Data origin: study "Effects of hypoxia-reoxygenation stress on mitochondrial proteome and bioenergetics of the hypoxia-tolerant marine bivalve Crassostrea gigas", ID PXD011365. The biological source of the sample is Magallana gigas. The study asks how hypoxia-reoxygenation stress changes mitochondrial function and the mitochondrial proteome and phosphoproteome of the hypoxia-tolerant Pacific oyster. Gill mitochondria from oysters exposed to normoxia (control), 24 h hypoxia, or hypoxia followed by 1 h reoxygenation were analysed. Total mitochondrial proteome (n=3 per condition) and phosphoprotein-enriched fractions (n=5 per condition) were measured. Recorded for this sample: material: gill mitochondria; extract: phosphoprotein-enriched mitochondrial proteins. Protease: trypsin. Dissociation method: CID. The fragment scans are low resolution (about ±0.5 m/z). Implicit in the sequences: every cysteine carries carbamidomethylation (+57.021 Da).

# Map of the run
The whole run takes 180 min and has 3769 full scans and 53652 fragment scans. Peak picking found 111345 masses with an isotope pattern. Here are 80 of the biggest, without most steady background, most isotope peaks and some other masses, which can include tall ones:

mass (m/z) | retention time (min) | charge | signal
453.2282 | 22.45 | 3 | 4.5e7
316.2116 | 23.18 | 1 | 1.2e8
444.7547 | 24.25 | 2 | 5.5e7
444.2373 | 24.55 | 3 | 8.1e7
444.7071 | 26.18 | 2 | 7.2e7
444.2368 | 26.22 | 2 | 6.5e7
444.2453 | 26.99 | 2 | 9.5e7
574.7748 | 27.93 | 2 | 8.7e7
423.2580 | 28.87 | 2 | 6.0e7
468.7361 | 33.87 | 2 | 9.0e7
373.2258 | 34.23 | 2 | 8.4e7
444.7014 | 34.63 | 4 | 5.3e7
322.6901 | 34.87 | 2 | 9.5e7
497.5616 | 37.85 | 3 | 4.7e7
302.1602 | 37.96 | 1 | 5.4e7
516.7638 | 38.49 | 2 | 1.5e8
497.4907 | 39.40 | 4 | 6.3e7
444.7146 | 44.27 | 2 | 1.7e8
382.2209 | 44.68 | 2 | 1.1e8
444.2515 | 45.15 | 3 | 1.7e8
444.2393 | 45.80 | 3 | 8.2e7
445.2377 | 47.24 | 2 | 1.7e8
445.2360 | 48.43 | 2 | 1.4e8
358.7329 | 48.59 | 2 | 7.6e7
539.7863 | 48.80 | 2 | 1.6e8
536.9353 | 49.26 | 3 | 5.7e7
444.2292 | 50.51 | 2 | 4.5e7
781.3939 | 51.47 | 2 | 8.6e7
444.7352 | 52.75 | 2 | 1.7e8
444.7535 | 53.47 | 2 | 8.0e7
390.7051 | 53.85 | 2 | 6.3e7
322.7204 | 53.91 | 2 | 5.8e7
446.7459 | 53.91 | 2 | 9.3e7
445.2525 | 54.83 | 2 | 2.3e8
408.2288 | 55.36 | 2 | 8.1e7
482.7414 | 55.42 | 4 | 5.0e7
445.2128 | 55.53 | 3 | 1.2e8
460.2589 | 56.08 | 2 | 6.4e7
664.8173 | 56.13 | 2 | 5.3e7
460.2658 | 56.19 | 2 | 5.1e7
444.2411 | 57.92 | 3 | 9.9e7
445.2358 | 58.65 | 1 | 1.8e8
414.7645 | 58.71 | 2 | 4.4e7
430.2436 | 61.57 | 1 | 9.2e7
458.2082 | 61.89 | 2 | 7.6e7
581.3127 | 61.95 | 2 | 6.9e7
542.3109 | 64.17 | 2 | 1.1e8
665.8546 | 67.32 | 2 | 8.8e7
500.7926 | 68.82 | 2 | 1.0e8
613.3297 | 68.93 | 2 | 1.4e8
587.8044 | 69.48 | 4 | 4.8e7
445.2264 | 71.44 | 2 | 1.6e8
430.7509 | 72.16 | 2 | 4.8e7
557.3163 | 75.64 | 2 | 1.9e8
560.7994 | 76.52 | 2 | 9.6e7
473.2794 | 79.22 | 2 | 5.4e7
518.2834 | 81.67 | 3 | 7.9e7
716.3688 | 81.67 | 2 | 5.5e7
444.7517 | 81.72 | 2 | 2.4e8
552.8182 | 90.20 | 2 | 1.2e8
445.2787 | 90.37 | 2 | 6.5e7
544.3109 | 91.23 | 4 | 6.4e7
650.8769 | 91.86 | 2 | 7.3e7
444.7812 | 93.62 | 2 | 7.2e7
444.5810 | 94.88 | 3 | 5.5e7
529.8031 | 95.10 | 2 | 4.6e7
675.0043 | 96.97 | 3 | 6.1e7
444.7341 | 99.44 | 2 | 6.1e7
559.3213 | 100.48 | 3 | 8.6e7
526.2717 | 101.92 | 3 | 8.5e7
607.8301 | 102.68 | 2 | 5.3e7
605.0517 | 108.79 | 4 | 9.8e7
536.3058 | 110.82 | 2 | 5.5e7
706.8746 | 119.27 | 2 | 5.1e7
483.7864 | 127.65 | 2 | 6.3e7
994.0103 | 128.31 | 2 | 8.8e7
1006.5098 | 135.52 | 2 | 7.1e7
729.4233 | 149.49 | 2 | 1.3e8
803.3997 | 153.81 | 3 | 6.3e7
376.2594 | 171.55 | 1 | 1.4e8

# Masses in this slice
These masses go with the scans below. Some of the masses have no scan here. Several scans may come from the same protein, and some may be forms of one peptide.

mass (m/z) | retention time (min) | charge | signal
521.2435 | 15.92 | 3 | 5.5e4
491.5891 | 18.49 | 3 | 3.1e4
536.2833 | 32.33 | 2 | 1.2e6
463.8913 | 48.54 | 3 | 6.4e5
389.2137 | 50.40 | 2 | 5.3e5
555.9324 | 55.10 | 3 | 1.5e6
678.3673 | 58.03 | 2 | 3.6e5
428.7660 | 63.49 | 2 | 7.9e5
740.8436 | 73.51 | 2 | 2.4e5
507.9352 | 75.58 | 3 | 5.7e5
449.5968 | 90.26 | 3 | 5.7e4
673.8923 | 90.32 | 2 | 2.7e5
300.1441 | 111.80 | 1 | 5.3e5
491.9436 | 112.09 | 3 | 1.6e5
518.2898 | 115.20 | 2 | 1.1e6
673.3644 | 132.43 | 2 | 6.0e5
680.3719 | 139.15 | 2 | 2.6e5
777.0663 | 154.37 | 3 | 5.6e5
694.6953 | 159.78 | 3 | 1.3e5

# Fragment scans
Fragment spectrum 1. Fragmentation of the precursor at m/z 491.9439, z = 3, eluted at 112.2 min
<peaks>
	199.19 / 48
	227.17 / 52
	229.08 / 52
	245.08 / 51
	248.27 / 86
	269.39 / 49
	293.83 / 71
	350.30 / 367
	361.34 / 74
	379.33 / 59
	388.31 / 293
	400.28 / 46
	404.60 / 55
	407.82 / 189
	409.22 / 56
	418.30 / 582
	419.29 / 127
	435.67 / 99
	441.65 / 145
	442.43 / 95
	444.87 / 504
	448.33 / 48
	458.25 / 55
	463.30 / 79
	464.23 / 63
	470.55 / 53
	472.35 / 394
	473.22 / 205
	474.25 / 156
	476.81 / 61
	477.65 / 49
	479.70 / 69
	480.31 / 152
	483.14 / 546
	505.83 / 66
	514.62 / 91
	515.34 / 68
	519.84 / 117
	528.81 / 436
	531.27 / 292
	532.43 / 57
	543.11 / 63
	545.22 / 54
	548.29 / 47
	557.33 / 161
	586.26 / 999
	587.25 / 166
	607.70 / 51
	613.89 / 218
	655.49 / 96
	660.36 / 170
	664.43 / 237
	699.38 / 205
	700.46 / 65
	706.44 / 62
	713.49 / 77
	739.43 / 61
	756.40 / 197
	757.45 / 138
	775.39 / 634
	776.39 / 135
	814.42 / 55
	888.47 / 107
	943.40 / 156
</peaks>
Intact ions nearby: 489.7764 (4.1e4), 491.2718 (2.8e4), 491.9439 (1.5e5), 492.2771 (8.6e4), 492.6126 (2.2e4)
What it could be: {"KGTDALLDELGLTK": 0.99}
Source protein: Choline dehydrogenase (A0A8W8K470, Magallana gigas)
Peaks accounted for:
y2	248.27
y3	361.34
y4	418.30
y5	531.27
y6	660.36
y7	775.39
y7²⁺	388.31
y8	888.47
y8²⁺	444.87
b6	586.26
b6²⁺	293.83
b7	699.38
b7²⁺	350.30
b8	814.42
b8²⁺	407.82
b9	943.40
b9²⁺	472.35
b10²⁺	528.81
b11²⁺	557.33
b12²⁺	613.89
y4-H2O	400.28
y8-H2O²⁺	435.67
b10-H2O²⁺	519.84
b11-H2O²⁺	548.29
b13-H2O²⁺	655.49
b13²⁺ or y13-H2O²⁺	664.43
y4 13C	419.29
y5 13C	532.43
b6 13C	587.25
b7 13C	700.46
y7 13C	776.39

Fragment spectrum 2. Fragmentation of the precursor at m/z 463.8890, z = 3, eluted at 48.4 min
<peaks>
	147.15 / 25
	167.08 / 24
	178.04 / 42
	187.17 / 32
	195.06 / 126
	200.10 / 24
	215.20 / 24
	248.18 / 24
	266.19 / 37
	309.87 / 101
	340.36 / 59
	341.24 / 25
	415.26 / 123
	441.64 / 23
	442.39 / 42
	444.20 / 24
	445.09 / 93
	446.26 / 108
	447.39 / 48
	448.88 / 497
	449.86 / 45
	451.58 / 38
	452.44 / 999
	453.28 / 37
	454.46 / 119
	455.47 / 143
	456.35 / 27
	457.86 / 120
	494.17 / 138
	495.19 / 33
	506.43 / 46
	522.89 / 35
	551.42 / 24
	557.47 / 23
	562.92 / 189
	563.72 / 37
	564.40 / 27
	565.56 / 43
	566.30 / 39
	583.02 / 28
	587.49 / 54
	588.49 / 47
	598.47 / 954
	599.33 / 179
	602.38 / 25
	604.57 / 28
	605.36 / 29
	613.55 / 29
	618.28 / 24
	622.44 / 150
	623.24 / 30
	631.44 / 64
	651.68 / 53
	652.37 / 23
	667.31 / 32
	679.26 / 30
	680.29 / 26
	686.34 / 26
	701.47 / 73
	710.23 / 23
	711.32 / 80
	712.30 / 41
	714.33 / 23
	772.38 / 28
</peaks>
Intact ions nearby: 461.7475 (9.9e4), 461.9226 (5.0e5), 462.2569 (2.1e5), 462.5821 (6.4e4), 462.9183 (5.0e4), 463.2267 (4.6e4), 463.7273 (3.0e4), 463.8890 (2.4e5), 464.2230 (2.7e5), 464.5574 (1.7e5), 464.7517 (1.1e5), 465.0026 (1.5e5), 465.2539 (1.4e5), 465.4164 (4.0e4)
What it could be: {"GHALDYDRWEK": 0.99}
Source protein: Choline dehydrogenase (A0A8W8K470, Magallana gigas)
Peaks accounted for:
y1	147.15
y4	618.28
y4²⁺	309.87
y6²⁺	448.88
y8²⁺	562.92
y9²⁺	598.47
b2	195.06
b3	266.19
b5	494.17
b7	772.38
b10²⁺	622.44
b10³⁺	415.26
a2	167.08
y10³⁺ or y3-NH3	445.09
parent-H2O³⁺	457.86
b5 13C	495.19

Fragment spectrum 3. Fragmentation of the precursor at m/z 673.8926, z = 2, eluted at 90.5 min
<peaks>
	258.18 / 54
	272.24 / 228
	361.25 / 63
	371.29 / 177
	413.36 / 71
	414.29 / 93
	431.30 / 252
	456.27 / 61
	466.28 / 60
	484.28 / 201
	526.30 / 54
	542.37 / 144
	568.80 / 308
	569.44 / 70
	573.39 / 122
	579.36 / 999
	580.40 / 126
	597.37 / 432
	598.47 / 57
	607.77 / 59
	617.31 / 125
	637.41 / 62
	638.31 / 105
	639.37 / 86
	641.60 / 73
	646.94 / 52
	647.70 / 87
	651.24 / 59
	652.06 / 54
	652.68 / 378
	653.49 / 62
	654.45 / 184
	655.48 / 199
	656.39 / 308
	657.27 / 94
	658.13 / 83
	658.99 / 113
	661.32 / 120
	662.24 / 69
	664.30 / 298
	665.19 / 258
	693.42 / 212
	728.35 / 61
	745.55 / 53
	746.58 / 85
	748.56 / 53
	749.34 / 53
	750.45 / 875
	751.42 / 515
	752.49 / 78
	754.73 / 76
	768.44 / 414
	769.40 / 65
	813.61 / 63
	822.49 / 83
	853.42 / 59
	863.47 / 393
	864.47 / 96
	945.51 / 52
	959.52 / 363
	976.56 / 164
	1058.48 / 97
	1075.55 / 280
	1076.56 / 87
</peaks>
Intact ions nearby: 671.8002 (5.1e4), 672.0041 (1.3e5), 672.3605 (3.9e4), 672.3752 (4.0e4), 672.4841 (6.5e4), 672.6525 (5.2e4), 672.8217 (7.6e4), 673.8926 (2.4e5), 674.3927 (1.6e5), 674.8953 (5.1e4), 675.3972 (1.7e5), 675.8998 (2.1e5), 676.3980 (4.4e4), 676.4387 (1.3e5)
What it could be: {"AADIILGNPPLPR": 0.99}
Source protein: Choline dehydrogenase (A0A8W8K470, Magallana gigas)
Peaks accounted for:
y2	272.24
y5	579.36
y6	693.42
y7	750.45
y8	863.47
y9	976.56
y12²⁺	638.31
b3	258.18
b4	371.29
b5	484.28
b6	597.37
b7	654.45
b8	768.44
b11	1075.55
b5-H2O	466.28
b10-NH3	945.51
a5	456.27
a6	569.44
y5 13C	580.40
b6 13C	598.47
y7 13C	751.42
b8 13C	769.40
y8 13C	864.47
b11 13C	1076.56

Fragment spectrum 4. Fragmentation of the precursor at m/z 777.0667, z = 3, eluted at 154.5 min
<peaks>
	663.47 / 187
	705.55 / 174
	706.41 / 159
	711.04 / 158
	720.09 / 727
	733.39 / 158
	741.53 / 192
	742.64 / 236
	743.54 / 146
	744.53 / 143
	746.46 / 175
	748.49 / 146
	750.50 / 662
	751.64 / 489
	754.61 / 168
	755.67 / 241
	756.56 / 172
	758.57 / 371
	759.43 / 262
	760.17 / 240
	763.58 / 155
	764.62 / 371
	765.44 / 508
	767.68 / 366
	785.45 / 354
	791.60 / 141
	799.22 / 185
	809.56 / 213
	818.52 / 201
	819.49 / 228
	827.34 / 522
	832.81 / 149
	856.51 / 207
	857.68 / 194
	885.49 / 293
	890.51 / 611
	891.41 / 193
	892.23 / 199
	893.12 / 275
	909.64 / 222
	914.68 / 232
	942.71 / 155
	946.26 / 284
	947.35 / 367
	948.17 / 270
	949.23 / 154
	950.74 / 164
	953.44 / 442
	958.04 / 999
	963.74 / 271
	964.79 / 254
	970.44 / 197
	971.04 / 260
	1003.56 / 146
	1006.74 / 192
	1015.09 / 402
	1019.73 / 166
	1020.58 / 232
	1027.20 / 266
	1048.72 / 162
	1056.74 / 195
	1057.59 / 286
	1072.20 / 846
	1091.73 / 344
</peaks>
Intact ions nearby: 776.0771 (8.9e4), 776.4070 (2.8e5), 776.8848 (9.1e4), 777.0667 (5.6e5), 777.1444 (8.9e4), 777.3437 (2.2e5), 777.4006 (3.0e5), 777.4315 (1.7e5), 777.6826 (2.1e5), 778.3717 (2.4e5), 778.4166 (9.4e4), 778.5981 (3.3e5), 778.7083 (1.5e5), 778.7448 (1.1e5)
What it could be: {"NYADHIIPSISNICDLILEK as its M+1 isotope": 0.40}
Source protein: Choline dehydrogenase (A0A8W8K470, Magallana gigas), if the peptide is right
Peaks accounted for:
y7	890.51
y8	1003.56
b7	827.34
b12²⁺	663.47
b13²⁺	720.09
b17²⁺	970.44
b18²⁺	1027.20
b19²⁺	1091.73
y7 13C	891.41

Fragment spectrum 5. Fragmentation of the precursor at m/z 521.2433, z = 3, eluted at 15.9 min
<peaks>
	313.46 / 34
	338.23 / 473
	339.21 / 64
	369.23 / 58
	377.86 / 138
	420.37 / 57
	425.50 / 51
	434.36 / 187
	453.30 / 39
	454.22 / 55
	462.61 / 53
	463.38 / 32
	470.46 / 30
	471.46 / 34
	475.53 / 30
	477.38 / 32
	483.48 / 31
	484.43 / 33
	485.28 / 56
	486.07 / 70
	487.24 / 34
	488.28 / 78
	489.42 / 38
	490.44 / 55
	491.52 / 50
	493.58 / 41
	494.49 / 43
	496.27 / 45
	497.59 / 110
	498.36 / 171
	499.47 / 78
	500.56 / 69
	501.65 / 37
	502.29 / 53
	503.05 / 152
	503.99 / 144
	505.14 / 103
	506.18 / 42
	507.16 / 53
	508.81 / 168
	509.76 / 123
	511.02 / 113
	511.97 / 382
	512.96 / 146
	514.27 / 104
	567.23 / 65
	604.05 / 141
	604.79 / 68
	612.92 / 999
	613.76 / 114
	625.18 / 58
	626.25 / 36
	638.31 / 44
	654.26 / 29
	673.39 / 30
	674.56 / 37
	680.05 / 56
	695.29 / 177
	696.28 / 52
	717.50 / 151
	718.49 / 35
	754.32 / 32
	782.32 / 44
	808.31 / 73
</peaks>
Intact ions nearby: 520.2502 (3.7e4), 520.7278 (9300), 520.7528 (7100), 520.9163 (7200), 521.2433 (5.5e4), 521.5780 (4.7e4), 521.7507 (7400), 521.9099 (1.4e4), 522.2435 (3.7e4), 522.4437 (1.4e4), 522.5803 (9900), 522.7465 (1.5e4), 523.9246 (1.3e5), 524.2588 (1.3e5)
What it could be: {"KAQCHELGANDYR": 0.99}
Source protein: Choline dehydrogenase (A0A8W8K470, Magallana gigas)
Peaks accounted for:
y2	338.23
y3	453.30
y4	567.23
y5	638.31
y6	695.29
y7	808.31
y12²⁺	717.50
b4	488.28
b6	754.32
b6²⁺	377.86
b7²⁺	434.36
b9²⁺	498.36
b11²⁺	612.92
b11-H2O²⁺	604.05
y6 13C	696.28

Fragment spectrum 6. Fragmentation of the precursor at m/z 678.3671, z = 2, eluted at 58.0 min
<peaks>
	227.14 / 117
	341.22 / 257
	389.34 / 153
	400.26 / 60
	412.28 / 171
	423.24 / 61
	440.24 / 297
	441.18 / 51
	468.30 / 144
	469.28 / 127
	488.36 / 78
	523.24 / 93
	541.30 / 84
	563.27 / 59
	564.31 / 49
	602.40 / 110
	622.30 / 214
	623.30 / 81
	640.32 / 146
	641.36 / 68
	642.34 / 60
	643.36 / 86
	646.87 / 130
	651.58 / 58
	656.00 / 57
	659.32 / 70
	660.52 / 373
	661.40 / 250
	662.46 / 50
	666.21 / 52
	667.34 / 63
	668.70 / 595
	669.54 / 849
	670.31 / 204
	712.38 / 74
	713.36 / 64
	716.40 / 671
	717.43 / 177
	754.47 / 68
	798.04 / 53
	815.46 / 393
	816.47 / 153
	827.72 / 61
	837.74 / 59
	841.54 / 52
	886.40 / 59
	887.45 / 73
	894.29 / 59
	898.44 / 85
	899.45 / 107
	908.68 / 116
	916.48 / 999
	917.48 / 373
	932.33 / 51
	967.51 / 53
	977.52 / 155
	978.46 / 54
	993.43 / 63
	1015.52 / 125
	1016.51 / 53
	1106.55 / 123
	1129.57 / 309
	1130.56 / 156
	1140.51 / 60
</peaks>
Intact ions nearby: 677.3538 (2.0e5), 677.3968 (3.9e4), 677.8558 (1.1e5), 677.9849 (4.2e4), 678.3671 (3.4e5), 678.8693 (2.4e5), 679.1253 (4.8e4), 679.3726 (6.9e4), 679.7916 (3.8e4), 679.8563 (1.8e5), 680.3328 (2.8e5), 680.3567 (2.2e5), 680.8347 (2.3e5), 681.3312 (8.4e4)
What it could be: {"PENVTVNNVTLR": 0.99}
Source protein: a variant or close relative of Choline dehydrogenase (A0A8W8K470, Magallana gigas)
Peaks accounted for:
y3	389.34
y4	488.36
y5	602.40
y6	716.40
y7	815.46
y8	916.48
y9	1015.52
y10	1129.57
b2	227.14
b3	341.22
b4	440.24
b5	541.30
b6	640.32
b7	754.47
b9	967.51
y8-H2O	898.44
y8-NH3	899.45
b4-NH3	423.24
b5-H2O	523.24
b6-H2O	622.30
a4	412.28
parent-H2O²⁺	669.54
b4 13C	441.18
b6 13C	641.36
y6 13C	717.43
y7 13C	816.47
y8 13C	917.48
y9 13C	1016.51
y10 13C	1130.56

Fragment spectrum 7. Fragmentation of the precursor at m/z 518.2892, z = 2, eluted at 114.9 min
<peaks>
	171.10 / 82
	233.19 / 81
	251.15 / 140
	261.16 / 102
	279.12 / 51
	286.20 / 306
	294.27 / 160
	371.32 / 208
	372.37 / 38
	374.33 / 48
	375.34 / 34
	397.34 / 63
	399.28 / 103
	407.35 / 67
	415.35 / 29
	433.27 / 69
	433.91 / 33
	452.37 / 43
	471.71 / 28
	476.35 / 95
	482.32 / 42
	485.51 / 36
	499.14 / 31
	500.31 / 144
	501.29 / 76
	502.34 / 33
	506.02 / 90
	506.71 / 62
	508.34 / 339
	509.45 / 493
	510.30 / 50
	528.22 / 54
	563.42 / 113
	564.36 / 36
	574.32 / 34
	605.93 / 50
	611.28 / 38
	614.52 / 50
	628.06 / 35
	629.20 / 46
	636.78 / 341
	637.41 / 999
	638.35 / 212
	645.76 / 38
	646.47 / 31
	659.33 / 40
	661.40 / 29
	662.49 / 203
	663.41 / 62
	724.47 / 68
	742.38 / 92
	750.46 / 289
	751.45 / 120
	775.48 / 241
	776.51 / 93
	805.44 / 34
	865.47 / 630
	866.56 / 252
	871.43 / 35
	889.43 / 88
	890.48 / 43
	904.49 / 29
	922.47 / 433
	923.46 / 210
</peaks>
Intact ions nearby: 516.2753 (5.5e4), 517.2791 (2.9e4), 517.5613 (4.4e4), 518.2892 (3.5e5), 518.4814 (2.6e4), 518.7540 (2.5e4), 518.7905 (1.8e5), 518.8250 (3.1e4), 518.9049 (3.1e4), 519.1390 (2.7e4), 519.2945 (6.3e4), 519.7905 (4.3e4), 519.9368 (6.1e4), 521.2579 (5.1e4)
What it could be: {"LGDLETLFK": 0.99}
Source protein: Choline dehydrogenase (A0A8W8K470, Magallana gigas)
Peaks accounted for:
y2	294.27
y3	407.35
y4	508.34
y5	637.41
y6	750.46
y7	865.47
y7²⁺	433.27
y8	922.47
b2	171.10
b3	286.20
b4	399.28
b5	528.22
b6	629.20
b7	742.38
b8	889.43
y8-H2O	904.49
b6-H2O	611.28
b7-H2O	724.47
b8-H2O	871.43
a5	500.31
parent-H2O²⁺	509.45
y5 13C	638.35
y6 13C	751.45
y7 13C	866.56
b8 13C	890.48
y8 13C	923.46

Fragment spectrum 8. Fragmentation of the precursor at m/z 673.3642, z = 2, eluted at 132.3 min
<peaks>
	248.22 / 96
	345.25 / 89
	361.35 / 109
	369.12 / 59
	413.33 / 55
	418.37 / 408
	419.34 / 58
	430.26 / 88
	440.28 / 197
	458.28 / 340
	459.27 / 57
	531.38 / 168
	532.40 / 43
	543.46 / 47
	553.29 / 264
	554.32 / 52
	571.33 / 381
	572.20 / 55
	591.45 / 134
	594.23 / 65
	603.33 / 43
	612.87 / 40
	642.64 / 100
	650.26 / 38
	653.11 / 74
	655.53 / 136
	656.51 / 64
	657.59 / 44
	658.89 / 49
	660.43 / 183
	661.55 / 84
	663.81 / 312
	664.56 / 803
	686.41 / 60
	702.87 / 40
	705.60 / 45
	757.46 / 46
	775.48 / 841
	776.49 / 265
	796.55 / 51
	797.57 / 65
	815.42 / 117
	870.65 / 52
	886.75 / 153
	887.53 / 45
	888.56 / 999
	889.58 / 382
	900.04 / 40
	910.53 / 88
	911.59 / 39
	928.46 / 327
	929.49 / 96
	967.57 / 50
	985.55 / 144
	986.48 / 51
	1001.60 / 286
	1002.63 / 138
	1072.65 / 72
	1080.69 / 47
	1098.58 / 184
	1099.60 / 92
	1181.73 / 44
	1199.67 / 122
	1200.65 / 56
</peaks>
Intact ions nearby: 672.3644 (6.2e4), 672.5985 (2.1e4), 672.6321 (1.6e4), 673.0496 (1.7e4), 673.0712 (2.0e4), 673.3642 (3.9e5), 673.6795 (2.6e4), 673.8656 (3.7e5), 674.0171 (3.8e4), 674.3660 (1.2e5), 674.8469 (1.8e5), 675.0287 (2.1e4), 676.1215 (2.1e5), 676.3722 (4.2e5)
Compared with scan 1, the neutral mass is about 128.10 Da lighter. Shared peaks include that scan's y2, y3, y4, y5, y6, y7 and y8. Moved by the same mass: scan 1's b6 to 458.28 (b5 here), b7 to 571.33 (b6 here), b8 to 686.41 (b7 here), b9 to 815.42 (b8 here).
What it could be: {"GTDALLDELGLTK": 0.99}
Source protein: Choline dehydrogenase (A0A8W8K470, Magallana gigas)
Peaks accounted for:
y2	248.22
y3	361.35
y4	418.37
y5	531.38
y6	660.43
y7	775.48
y8	888.56
y9	1001.60
y10	1072.65
b4	345.25
b5	458.28
b6	571.33
b7	686.41
b8	815.42
b9	928.46
b10	985.55
b11	1098.58
b12	1199.67
y7-H2O	757.46
y8-H2O	870.65
b5-H2O	440.28
b6-H2O	553.29
b9-H2O	910.53
b10-H2O	967.57
b11-H2O	1080.69
b12-H2O	1181.73
a5	430.26
parent-H2O²⁺	664.56
y4 13C	419.34
b5 13C	459.27
y5 13C	532.40
b6-H2O 13C	554.32
b6 13C	572.20
y6 13C	661.55
y7 13C	776.49
y8 13C	889.58
b9-H2O 13C	911.59
b9 13C	929.49
b10 13C	986.48
y9 13C	1002.63
b11 13C	1099.60
b12 13C	1200.65

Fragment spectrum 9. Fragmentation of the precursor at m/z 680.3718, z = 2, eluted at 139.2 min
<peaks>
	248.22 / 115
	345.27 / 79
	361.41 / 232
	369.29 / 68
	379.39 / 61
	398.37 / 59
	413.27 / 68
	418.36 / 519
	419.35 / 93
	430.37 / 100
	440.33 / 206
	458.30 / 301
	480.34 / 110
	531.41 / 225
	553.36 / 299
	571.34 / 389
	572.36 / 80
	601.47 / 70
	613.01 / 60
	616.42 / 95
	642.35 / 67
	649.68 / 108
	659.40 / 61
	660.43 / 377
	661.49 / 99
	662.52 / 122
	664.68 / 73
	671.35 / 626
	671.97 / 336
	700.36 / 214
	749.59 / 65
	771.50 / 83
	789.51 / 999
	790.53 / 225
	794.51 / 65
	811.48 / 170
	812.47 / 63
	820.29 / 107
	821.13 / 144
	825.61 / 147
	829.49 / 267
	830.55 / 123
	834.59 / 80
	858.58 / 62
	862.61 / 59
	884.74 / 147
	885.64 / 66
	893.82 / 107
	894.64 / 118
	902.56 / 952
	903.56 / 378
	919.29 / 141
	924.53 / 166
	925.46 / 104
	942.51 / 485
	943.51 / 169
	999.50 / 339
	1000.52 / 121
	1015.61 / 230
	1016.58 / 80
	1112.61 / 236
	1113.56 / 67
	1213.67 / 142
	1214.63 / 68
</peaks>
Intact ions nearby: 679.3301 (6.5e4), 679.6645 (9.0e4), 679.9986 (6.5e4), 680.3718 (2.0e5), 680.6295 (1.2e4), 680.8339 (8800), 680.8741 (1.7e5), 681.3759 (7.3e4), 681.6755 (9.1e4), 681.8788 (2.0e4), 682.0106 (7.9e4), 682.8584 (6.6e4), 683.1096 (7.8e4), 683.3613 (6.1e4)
What it could be: {"GTDALLEELGLTK": 0.99}
Source protein: a variant or close relative of Choline dehydrogenase (A0A8W8K470, Magallana gigas)
Peaks accounted for:
y2	248.22
y3	361.41
y4	418.36
y5	531.41
y6	660.43
y7	789.51
y8	902.56
y9	1015.61
y11²⁺	601.47
b4	345.27
b5	458.30
b6	571.34
b7	700.36
b8	829.49
b9	942.51
b10	999.50
b11	1112.61
b12	1213.67
y6-H2O	642.35
y7-H2O	771.50
b5-H2O	440.33
b6-H2O	553.36
b8-H2O	811.48
b9-H2O	924.53
parent-H2O²⁺	671.35
y4 13C	419.35
b6 13C	572.36
y6 13C	661.49
y7 13C	790.53
b8-H2O 13C	812.47
b8 13C	830.55
y8 13C	903.56
b9-H2O 13C	925.46
b9 13C	943.51
b10 13C	1000.52
y9 13C	1016.58
b11 13C	1113.56
b12 13C	1214.63

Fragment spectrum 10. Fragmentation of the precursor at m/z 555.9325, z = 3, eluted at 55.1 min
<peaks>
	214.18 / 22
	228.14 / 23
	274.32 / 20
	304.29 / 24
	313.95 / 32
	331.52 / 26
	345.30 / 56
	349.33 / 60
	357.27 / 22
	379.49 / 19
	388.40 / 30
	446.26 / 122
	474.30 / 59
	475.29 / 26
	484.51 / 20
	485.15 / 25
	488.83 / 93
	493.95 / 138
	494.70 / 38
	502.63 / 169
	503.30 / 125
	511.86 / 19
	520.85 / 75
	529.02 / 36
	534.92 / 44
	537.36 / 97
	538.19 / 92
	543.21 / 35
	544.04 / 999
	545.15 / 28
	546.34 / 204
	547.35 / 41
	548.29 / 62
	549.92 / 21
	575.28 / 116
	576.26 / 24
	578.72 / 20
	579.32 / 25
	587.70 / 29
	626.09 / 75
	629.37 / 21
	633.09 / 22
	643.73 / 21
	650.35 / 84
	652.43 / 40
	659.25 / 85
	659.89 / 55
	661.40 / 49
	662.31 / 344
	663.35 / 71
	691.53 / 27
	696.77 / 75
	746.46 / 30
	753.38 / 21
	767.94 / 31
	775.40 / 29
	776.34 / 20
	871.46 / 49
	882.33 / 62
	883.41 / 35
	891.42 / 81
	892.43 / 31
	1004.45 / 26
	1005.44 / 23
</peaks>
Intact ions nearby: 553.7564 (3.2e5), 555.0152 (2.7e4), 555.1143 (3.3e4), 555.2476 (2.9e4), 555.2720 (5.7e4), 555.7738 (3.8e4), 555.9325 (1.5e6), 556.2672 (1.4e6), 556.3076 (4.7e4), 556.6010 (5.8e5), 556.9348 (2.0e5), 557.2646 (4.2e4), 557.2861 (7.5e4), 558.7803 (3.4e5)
What it could be: {"NETETSLSSNSELVR": 0.75}
Source protein: Protein kinase domain-containing protein (A0A8W8K7L7, Magallana gigas), if the peptide is right
Peaks accounted for:
y2	274.32
y8	891.42
y9	1004.45
y9²⁺	502.63
y10²⁺	546.34
y12²⁺	661.40
b3	345.30
b4	474.30
b5	575.28
b6	662.31
b7	775.40
y9-H2O²⁺	493.95
y10-H2O²⁺	537.36
y8²⁺ or a4	446.26
b5 13C	576.26
b6 13C	663.35
y8 13C	892.43

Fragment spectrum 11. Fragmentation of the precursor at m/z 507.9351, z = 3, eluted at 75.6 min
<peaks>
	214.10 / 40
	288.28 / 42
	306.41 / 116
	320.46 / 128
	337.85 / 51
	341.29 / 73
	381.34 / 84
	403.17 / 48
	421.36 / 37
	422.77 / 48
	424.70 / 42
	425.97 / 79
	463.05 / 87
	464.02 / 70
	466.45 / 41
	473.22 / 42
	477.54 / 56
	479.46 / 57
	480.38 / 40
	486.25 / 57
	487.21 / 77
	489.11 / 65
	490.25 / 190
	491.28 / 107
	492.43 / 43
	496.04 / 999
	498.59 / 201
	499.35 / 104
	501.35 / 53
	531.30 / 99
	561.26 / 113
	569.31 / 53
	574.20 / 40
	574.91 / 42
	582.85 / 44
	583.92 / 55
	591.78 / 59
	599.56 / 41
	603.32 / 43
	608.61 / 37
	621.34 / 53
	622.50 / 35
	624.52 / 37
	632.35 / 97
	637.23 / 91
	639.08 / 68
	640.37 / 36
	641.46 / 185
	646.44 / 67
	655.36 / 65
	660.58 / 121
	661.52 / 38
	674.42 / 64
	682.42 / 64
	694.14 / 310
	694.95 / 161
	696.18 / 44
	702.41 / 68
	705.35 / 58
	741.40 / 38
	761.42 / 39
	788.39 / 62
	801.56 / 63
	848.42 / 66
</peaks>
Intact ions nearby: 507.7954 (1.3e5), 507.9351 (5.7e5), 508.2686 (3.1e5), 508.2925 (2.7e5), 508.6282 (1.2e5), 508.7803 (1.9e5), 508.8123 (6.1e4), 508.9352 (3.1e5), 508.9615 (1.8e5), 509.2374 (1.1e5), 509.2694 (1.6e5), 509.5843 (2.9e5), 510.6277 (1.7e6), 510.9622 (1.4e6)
What it could be: {"IVANYLSTEQDIR": 0.90}
Source protein: Choline dehydrogenase (A0A8W8K470, Magallana gigas)
Peaks accounted for:
y2	288.28
y3	403.17
y4	531.30
y5	660.58
y7	848.42
y11²⁺	655.36
b5	561.26
b9²⁺	496.04
y6²⁺ or b7²⁺	381.34
y5 13C	661.52

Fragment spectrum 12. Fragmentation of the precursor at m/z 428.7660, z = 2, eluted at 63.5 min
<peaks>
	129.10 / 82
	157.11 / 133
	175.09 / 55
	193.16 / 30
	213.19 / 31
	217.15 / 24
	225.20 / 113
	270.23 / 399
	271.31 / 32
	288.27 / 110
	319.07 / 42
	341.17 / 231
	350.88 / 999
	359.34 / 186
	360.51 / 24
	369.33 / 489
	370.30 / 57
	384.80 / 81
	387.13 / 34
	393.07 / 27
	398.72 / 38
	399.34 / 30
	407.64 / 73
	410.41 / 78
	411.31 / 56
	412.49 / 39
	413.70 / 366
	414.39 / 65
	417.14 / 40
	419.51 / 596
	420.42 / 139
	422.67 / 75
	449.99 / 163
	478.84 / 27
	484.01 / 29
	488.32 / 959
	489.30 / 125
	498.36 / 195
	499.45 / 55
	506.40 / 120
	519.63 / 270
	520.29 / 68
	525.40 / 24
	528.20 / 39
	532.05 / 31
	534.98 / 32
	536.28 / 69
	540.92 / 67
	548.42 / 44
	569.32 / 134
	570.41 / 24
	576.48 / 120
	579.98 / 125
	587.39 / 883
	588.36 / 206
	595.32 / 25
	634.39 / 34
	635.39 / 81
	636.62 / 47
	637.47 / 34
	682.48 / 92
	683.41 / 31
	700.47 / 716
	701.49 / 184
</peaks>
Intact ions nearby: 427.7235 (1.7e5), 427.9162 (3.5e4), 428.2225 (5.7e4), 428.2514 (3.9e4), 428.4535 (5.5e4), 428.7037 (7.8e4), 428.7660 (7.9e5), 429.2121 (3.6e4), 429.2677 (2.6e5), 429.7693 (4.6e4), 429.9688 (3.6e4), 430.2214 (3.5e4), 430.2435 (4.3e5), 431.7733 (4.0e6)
What it could be: {"GVLVEALR": 0.99}
Source protein: Choline dehydrogenase (A0A8W8K470, Magallana gigas)
Peaks accounted for:
y1	175.09
y2	288.27
y3	359.34
y4	488.32
y5	587.39
y6	700.47
y6²⁺	350.88
b2	157.11
b3	270.23
b4	369.33
b5	498.36
b6	569.32
b7	682.48
a2	129.10
parent-H2O²⁺	419.51
y3 13C	360.51
b4 13C	370.30
y4 13C	489.30
b5 13C	499.45
y5 13C	588.36
y6 13C	701.49

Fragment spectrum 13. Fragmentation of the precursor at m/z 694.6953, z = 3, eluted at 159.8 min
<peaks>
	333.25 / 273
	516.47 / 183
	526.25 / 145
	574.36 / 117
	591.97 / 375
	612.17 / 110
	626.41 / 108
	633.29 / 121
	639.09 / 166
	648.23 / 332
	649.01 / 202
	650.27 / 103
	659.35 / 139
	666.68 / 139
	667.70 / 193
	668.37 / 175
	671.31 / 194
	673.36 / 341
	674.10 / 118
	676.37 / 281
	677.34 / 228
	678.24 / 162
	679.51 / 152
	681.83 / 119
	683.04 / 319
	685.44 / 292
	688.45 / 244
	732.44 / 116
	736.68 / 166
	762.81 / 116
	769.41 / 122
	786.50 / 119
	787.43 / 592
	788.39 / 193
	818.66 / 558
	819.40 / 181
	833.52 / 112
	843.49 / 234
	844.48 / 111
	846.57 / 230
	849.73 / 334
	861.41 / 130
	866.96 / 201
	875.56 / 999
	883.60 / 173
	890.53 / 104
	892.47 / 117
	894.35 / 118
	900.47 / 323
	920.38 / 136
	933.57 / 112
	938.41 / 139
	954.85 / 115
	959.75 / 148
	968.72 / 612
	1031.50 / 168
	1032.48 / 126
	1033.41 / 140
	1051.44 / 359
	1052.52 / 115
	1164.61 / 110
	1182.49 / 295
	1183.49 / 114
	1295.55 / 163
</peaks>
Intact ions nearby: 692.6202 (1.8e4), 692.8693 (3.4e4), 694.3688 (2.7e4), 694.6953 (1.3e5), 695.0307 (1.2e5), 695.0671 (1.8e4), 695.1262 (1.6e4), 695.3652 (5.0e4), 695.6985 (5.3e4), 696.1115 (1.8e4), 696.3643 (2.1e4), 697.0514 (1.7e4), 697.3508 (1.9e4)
What it could be: {"EGIFYQEAIMIVNQIWK": 0.99}
Source protein: Choline dehydrogenase (A0A8W8K470, Magallana gigas)
Peaks accounted for:
y2	333.25
y4	574.36
y5	688.45
y6	787.43
y7	900.47
y8	1031.50
y8²⁺	516.47
y11²⁺	673.36
b8	938.41
b9	1051.44
b9²⁺	526.25
b10	1182.49
b10²⁺	591.97
b11	1295.55
b11²⁺	648.23
b14²⁺	819.40
b15²⁺	875.56
b16²⁺	968.72
y5-NH3	671.31
y6-H2O	769.41
b8-H2O	920.38
b9-H2O	1033.41
y6 13C	788.39
y8 13C	1032.48
b9 13C	1052.52
b10 13C	1183.49

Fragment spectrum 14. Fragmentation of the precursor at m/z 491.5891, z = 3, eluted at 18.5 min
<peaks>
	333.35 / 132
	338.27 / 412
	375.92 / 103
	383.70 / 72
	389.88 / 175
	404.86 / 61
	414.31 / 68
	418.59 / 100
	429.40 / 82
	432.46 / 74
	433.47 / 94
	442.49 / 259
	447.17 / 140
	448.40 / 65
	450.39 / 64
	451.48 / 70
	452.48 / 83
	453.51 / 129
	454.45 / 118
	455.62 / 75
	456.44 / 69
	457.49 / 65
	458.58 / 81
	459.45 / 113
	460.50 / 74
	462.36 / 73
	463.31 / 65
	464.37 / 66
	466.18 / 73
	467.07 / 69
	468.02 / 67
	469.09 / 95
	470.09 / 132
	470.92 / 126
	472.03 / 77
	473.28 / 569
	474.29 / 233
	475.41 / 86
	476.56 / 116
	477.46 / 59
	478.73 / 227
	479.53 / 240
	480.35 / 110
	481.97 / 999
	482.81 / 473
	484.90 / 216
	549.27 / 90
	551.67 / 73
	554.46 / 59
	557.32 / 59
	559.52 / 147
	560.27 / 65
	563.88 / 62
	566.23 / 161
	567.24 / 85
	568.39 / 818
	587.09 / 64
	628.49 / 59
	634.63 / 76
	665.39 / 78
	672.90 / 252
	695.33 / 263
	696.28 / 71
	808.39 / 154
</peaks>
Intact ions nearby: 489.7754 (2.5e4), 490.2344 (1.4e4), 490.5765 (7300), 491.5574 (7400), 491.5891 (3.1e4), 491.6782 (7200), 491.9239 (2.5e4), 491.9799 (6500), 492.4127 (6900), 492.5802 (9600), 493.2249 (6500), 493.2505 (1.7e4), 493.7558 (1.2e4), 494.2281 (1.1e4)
What it could be: {"KAQTHVLGANDYR": 0.99}
Source protein: a variant or close relative of Choline dehydrogenase (A0A8W8K470, Magallana gigas)
Peaks accounted for:
y2	338.27
y6	695.33
y7	808.39
y7²⁺	404.86
y12²⁺	672.90
b4	429.40
b5	566.23
b6	665.39
b6²⁺	333.35
b7²⁺	389.88
b8²⁺	418.59
b11²⁺	568.39
y4-H2O or b5-NH3	549.27
y6 13C	696.28

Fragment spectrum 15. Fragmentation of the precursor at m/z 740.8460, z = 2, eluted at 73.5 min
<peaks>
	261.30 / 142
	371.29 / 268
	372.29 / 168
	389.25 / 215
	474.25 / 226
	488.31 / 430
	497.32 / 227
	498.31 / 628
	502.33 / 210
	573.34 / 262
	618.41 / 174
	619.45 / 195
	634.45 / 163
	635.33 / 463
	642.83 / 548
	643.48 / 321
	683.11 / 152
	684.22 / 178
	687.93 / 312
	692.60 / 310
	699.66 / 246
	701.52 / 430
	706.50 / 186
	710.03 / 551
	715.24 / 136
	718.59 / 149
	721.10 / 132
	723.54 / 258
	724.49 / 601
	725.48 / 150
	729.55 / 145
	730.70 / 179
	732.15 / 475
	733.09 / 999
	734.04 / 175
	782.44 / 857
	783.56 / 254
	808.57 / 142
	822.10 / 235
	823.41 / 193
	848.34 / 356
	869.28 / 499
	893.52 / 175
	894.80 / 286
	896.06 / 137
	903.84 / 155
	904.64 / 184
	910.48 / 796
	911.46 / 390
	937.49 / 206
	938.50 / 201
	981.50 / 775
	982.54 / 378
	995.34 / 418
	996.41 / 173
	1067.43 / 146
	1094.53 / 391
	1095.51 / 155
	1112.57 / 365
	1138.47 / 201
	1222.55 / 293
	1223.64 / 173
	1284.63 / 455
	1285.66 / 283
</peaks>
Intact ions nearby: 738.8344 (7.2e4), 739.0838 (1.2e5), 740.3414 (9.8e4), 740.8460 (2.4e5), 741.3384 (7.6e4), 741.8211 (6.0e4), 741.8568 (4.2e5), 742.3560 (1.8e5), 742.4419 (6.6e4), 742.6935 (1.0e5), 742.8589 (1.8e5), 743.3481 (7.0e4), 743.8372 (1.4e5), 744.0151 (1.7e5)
What it could be: {"MLVAEGMEESEVR as its M+1 isotope": 0.40, "VPEDEEFSICKK": 0.05}
Different peptides fit this precursor.
Source protein: Choline dehydrogenase (A0A8W8K470, Magallana gigas), if the peptide is right
Fragments explained for the first candidate:
y5	619.45
y11²⁺	618.41

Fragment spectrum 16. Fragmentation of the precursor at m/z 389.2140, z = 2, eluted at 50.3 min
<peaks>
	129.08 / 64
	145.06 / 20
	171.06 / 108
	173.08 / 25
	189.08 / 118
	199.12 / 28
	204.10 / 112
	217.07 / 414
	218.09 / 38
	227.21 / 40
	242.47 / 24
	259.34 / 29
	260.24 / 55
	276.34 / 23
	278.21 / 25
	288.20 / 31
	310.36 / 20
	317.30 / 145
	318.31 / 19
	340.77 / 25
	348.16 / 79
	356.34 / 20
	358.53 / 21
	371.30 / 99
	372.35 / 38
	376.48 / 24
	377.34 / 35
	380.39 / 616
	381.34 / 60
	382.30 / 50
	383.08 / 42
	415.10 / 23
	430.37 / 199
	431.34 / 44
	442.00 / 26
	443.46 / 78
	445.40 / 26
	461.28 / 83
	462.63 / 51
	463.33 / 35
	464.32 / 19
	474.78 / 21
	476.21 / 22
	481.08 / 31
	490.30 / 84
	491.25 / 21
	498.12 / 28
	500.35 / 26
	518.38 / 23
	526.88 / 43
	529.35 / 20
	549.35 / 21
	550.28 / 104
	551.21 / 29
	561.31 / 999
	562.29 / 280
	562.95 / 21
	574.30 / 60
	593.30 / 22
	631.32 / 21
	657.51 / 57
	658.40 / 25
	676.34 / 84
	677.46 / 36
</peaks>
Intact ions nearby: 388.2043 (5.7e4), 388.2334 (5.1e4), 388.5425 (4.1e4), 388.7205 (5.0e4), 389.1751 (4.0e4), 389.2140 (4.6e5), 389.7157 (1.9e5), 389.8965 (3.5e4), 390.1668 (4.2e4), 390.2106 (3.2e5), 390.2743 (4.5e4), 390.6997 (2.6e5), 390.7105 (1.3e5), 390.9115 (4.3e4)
What it could be: {"TDMLLGK": 0.99}
Source protein: Choline dehydrogenase (A0A8W8K470, Magallana gigas)
Peaks accounted for:
y2	204.10
y3	317.30
y4	430.37
y5	561.31
y6	676.34
b2	217.07
b3	348.16
b4	461.28
b5	574.30
b6	631.32
y1-H2O	129.08
b2-H2O	199.12
a2	189.08
parent-H2O²⁺	380.39
y4 13C	431.34
y5 13C	562.29
y6 13C	677.46

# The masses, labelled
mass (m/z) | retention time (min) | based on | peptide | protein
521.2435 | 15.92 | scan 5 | KAQCHELGANDYR | Choline dehydrogenase (A0A8W8K470)
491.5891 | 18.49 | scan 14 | KAQTHVLGANDYR | a variant or close relative of Choline dehydrogenase (A0A8W8K470)
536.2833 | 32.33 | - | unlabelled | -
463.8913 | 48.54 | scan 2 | GHALDYDRWEK | Choline dehydrogenase (A0A8W8K470)
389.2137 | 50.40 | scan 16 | TDMLLGK | Choline dehydrogenase (A0A8W8K470)
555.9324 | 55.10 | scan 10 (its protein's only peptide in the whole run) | NETETSLSSNSELVR (uncertain) | Protein kinase domain-containing protein (A0A8W8K7L7), if the peptide is right (rests on one peptide)
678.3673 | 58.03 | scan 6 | PENVTVNNVTLR | a variant or close relative of Choline dehydrogenase (A0A8W8K470)
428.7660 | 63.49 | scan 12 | GVLVEALR | Choline dehydrogenase (A0A8W8K470)
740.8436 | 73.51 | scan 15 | MLVAEGMEESEVR as its M+1 isotope (only a guess) | Choline dehydrogenase (A0A8W8K470), if the peptide is right
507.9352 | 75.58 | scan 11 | IVANYLSTEQDIR | Choline dehydrogenase (A0A8W8K470)
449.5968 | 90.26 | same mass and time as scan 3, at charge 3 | AADIILGNPPLPR | Choline dehydrogenase (A0A8W8K470)
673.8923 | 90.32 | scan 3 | AADIILGNPPLPR | Choline dehydrogenase (A0A8W8K470)
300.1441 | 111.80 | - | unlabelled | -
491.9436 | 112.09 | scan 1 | KGTDALLDELGLTK | Choline dehydrogenase (A0A8W8K470)
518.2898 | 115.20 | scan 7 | LGDLETLFK | Choline dehydrogenase (A0A8W8K470)
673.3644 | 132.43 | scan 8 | GTDALLDELGLTK | Choline dehydrogenase (A0A8W8K470)
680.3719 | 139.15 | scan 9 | GTDALLEELGLTK | a variant or close relative of Choline dehydrogenase (A0A8W8K470)
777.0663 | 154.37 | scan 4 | NYADHIIPSISNICDLILEK as its M+1 isotope (only a guess) | Choline dehydrogenase (A0A8W8K470), if the peptide is right
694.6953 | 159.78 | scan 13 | EGIFYQEAIMIVNQIWK | Choline dehydrogenase (A0A8W8K470)

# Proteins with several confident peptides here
- Scans 1, 2, 3, 5, 6, 7, 8, 9, 11, 12, 13, 14 and 16: 13 peptides of Choline dehydrogenase (A0A8W8K470, Magallana gigas) or of its close relatives. Scans 4 and 15 may belong here too.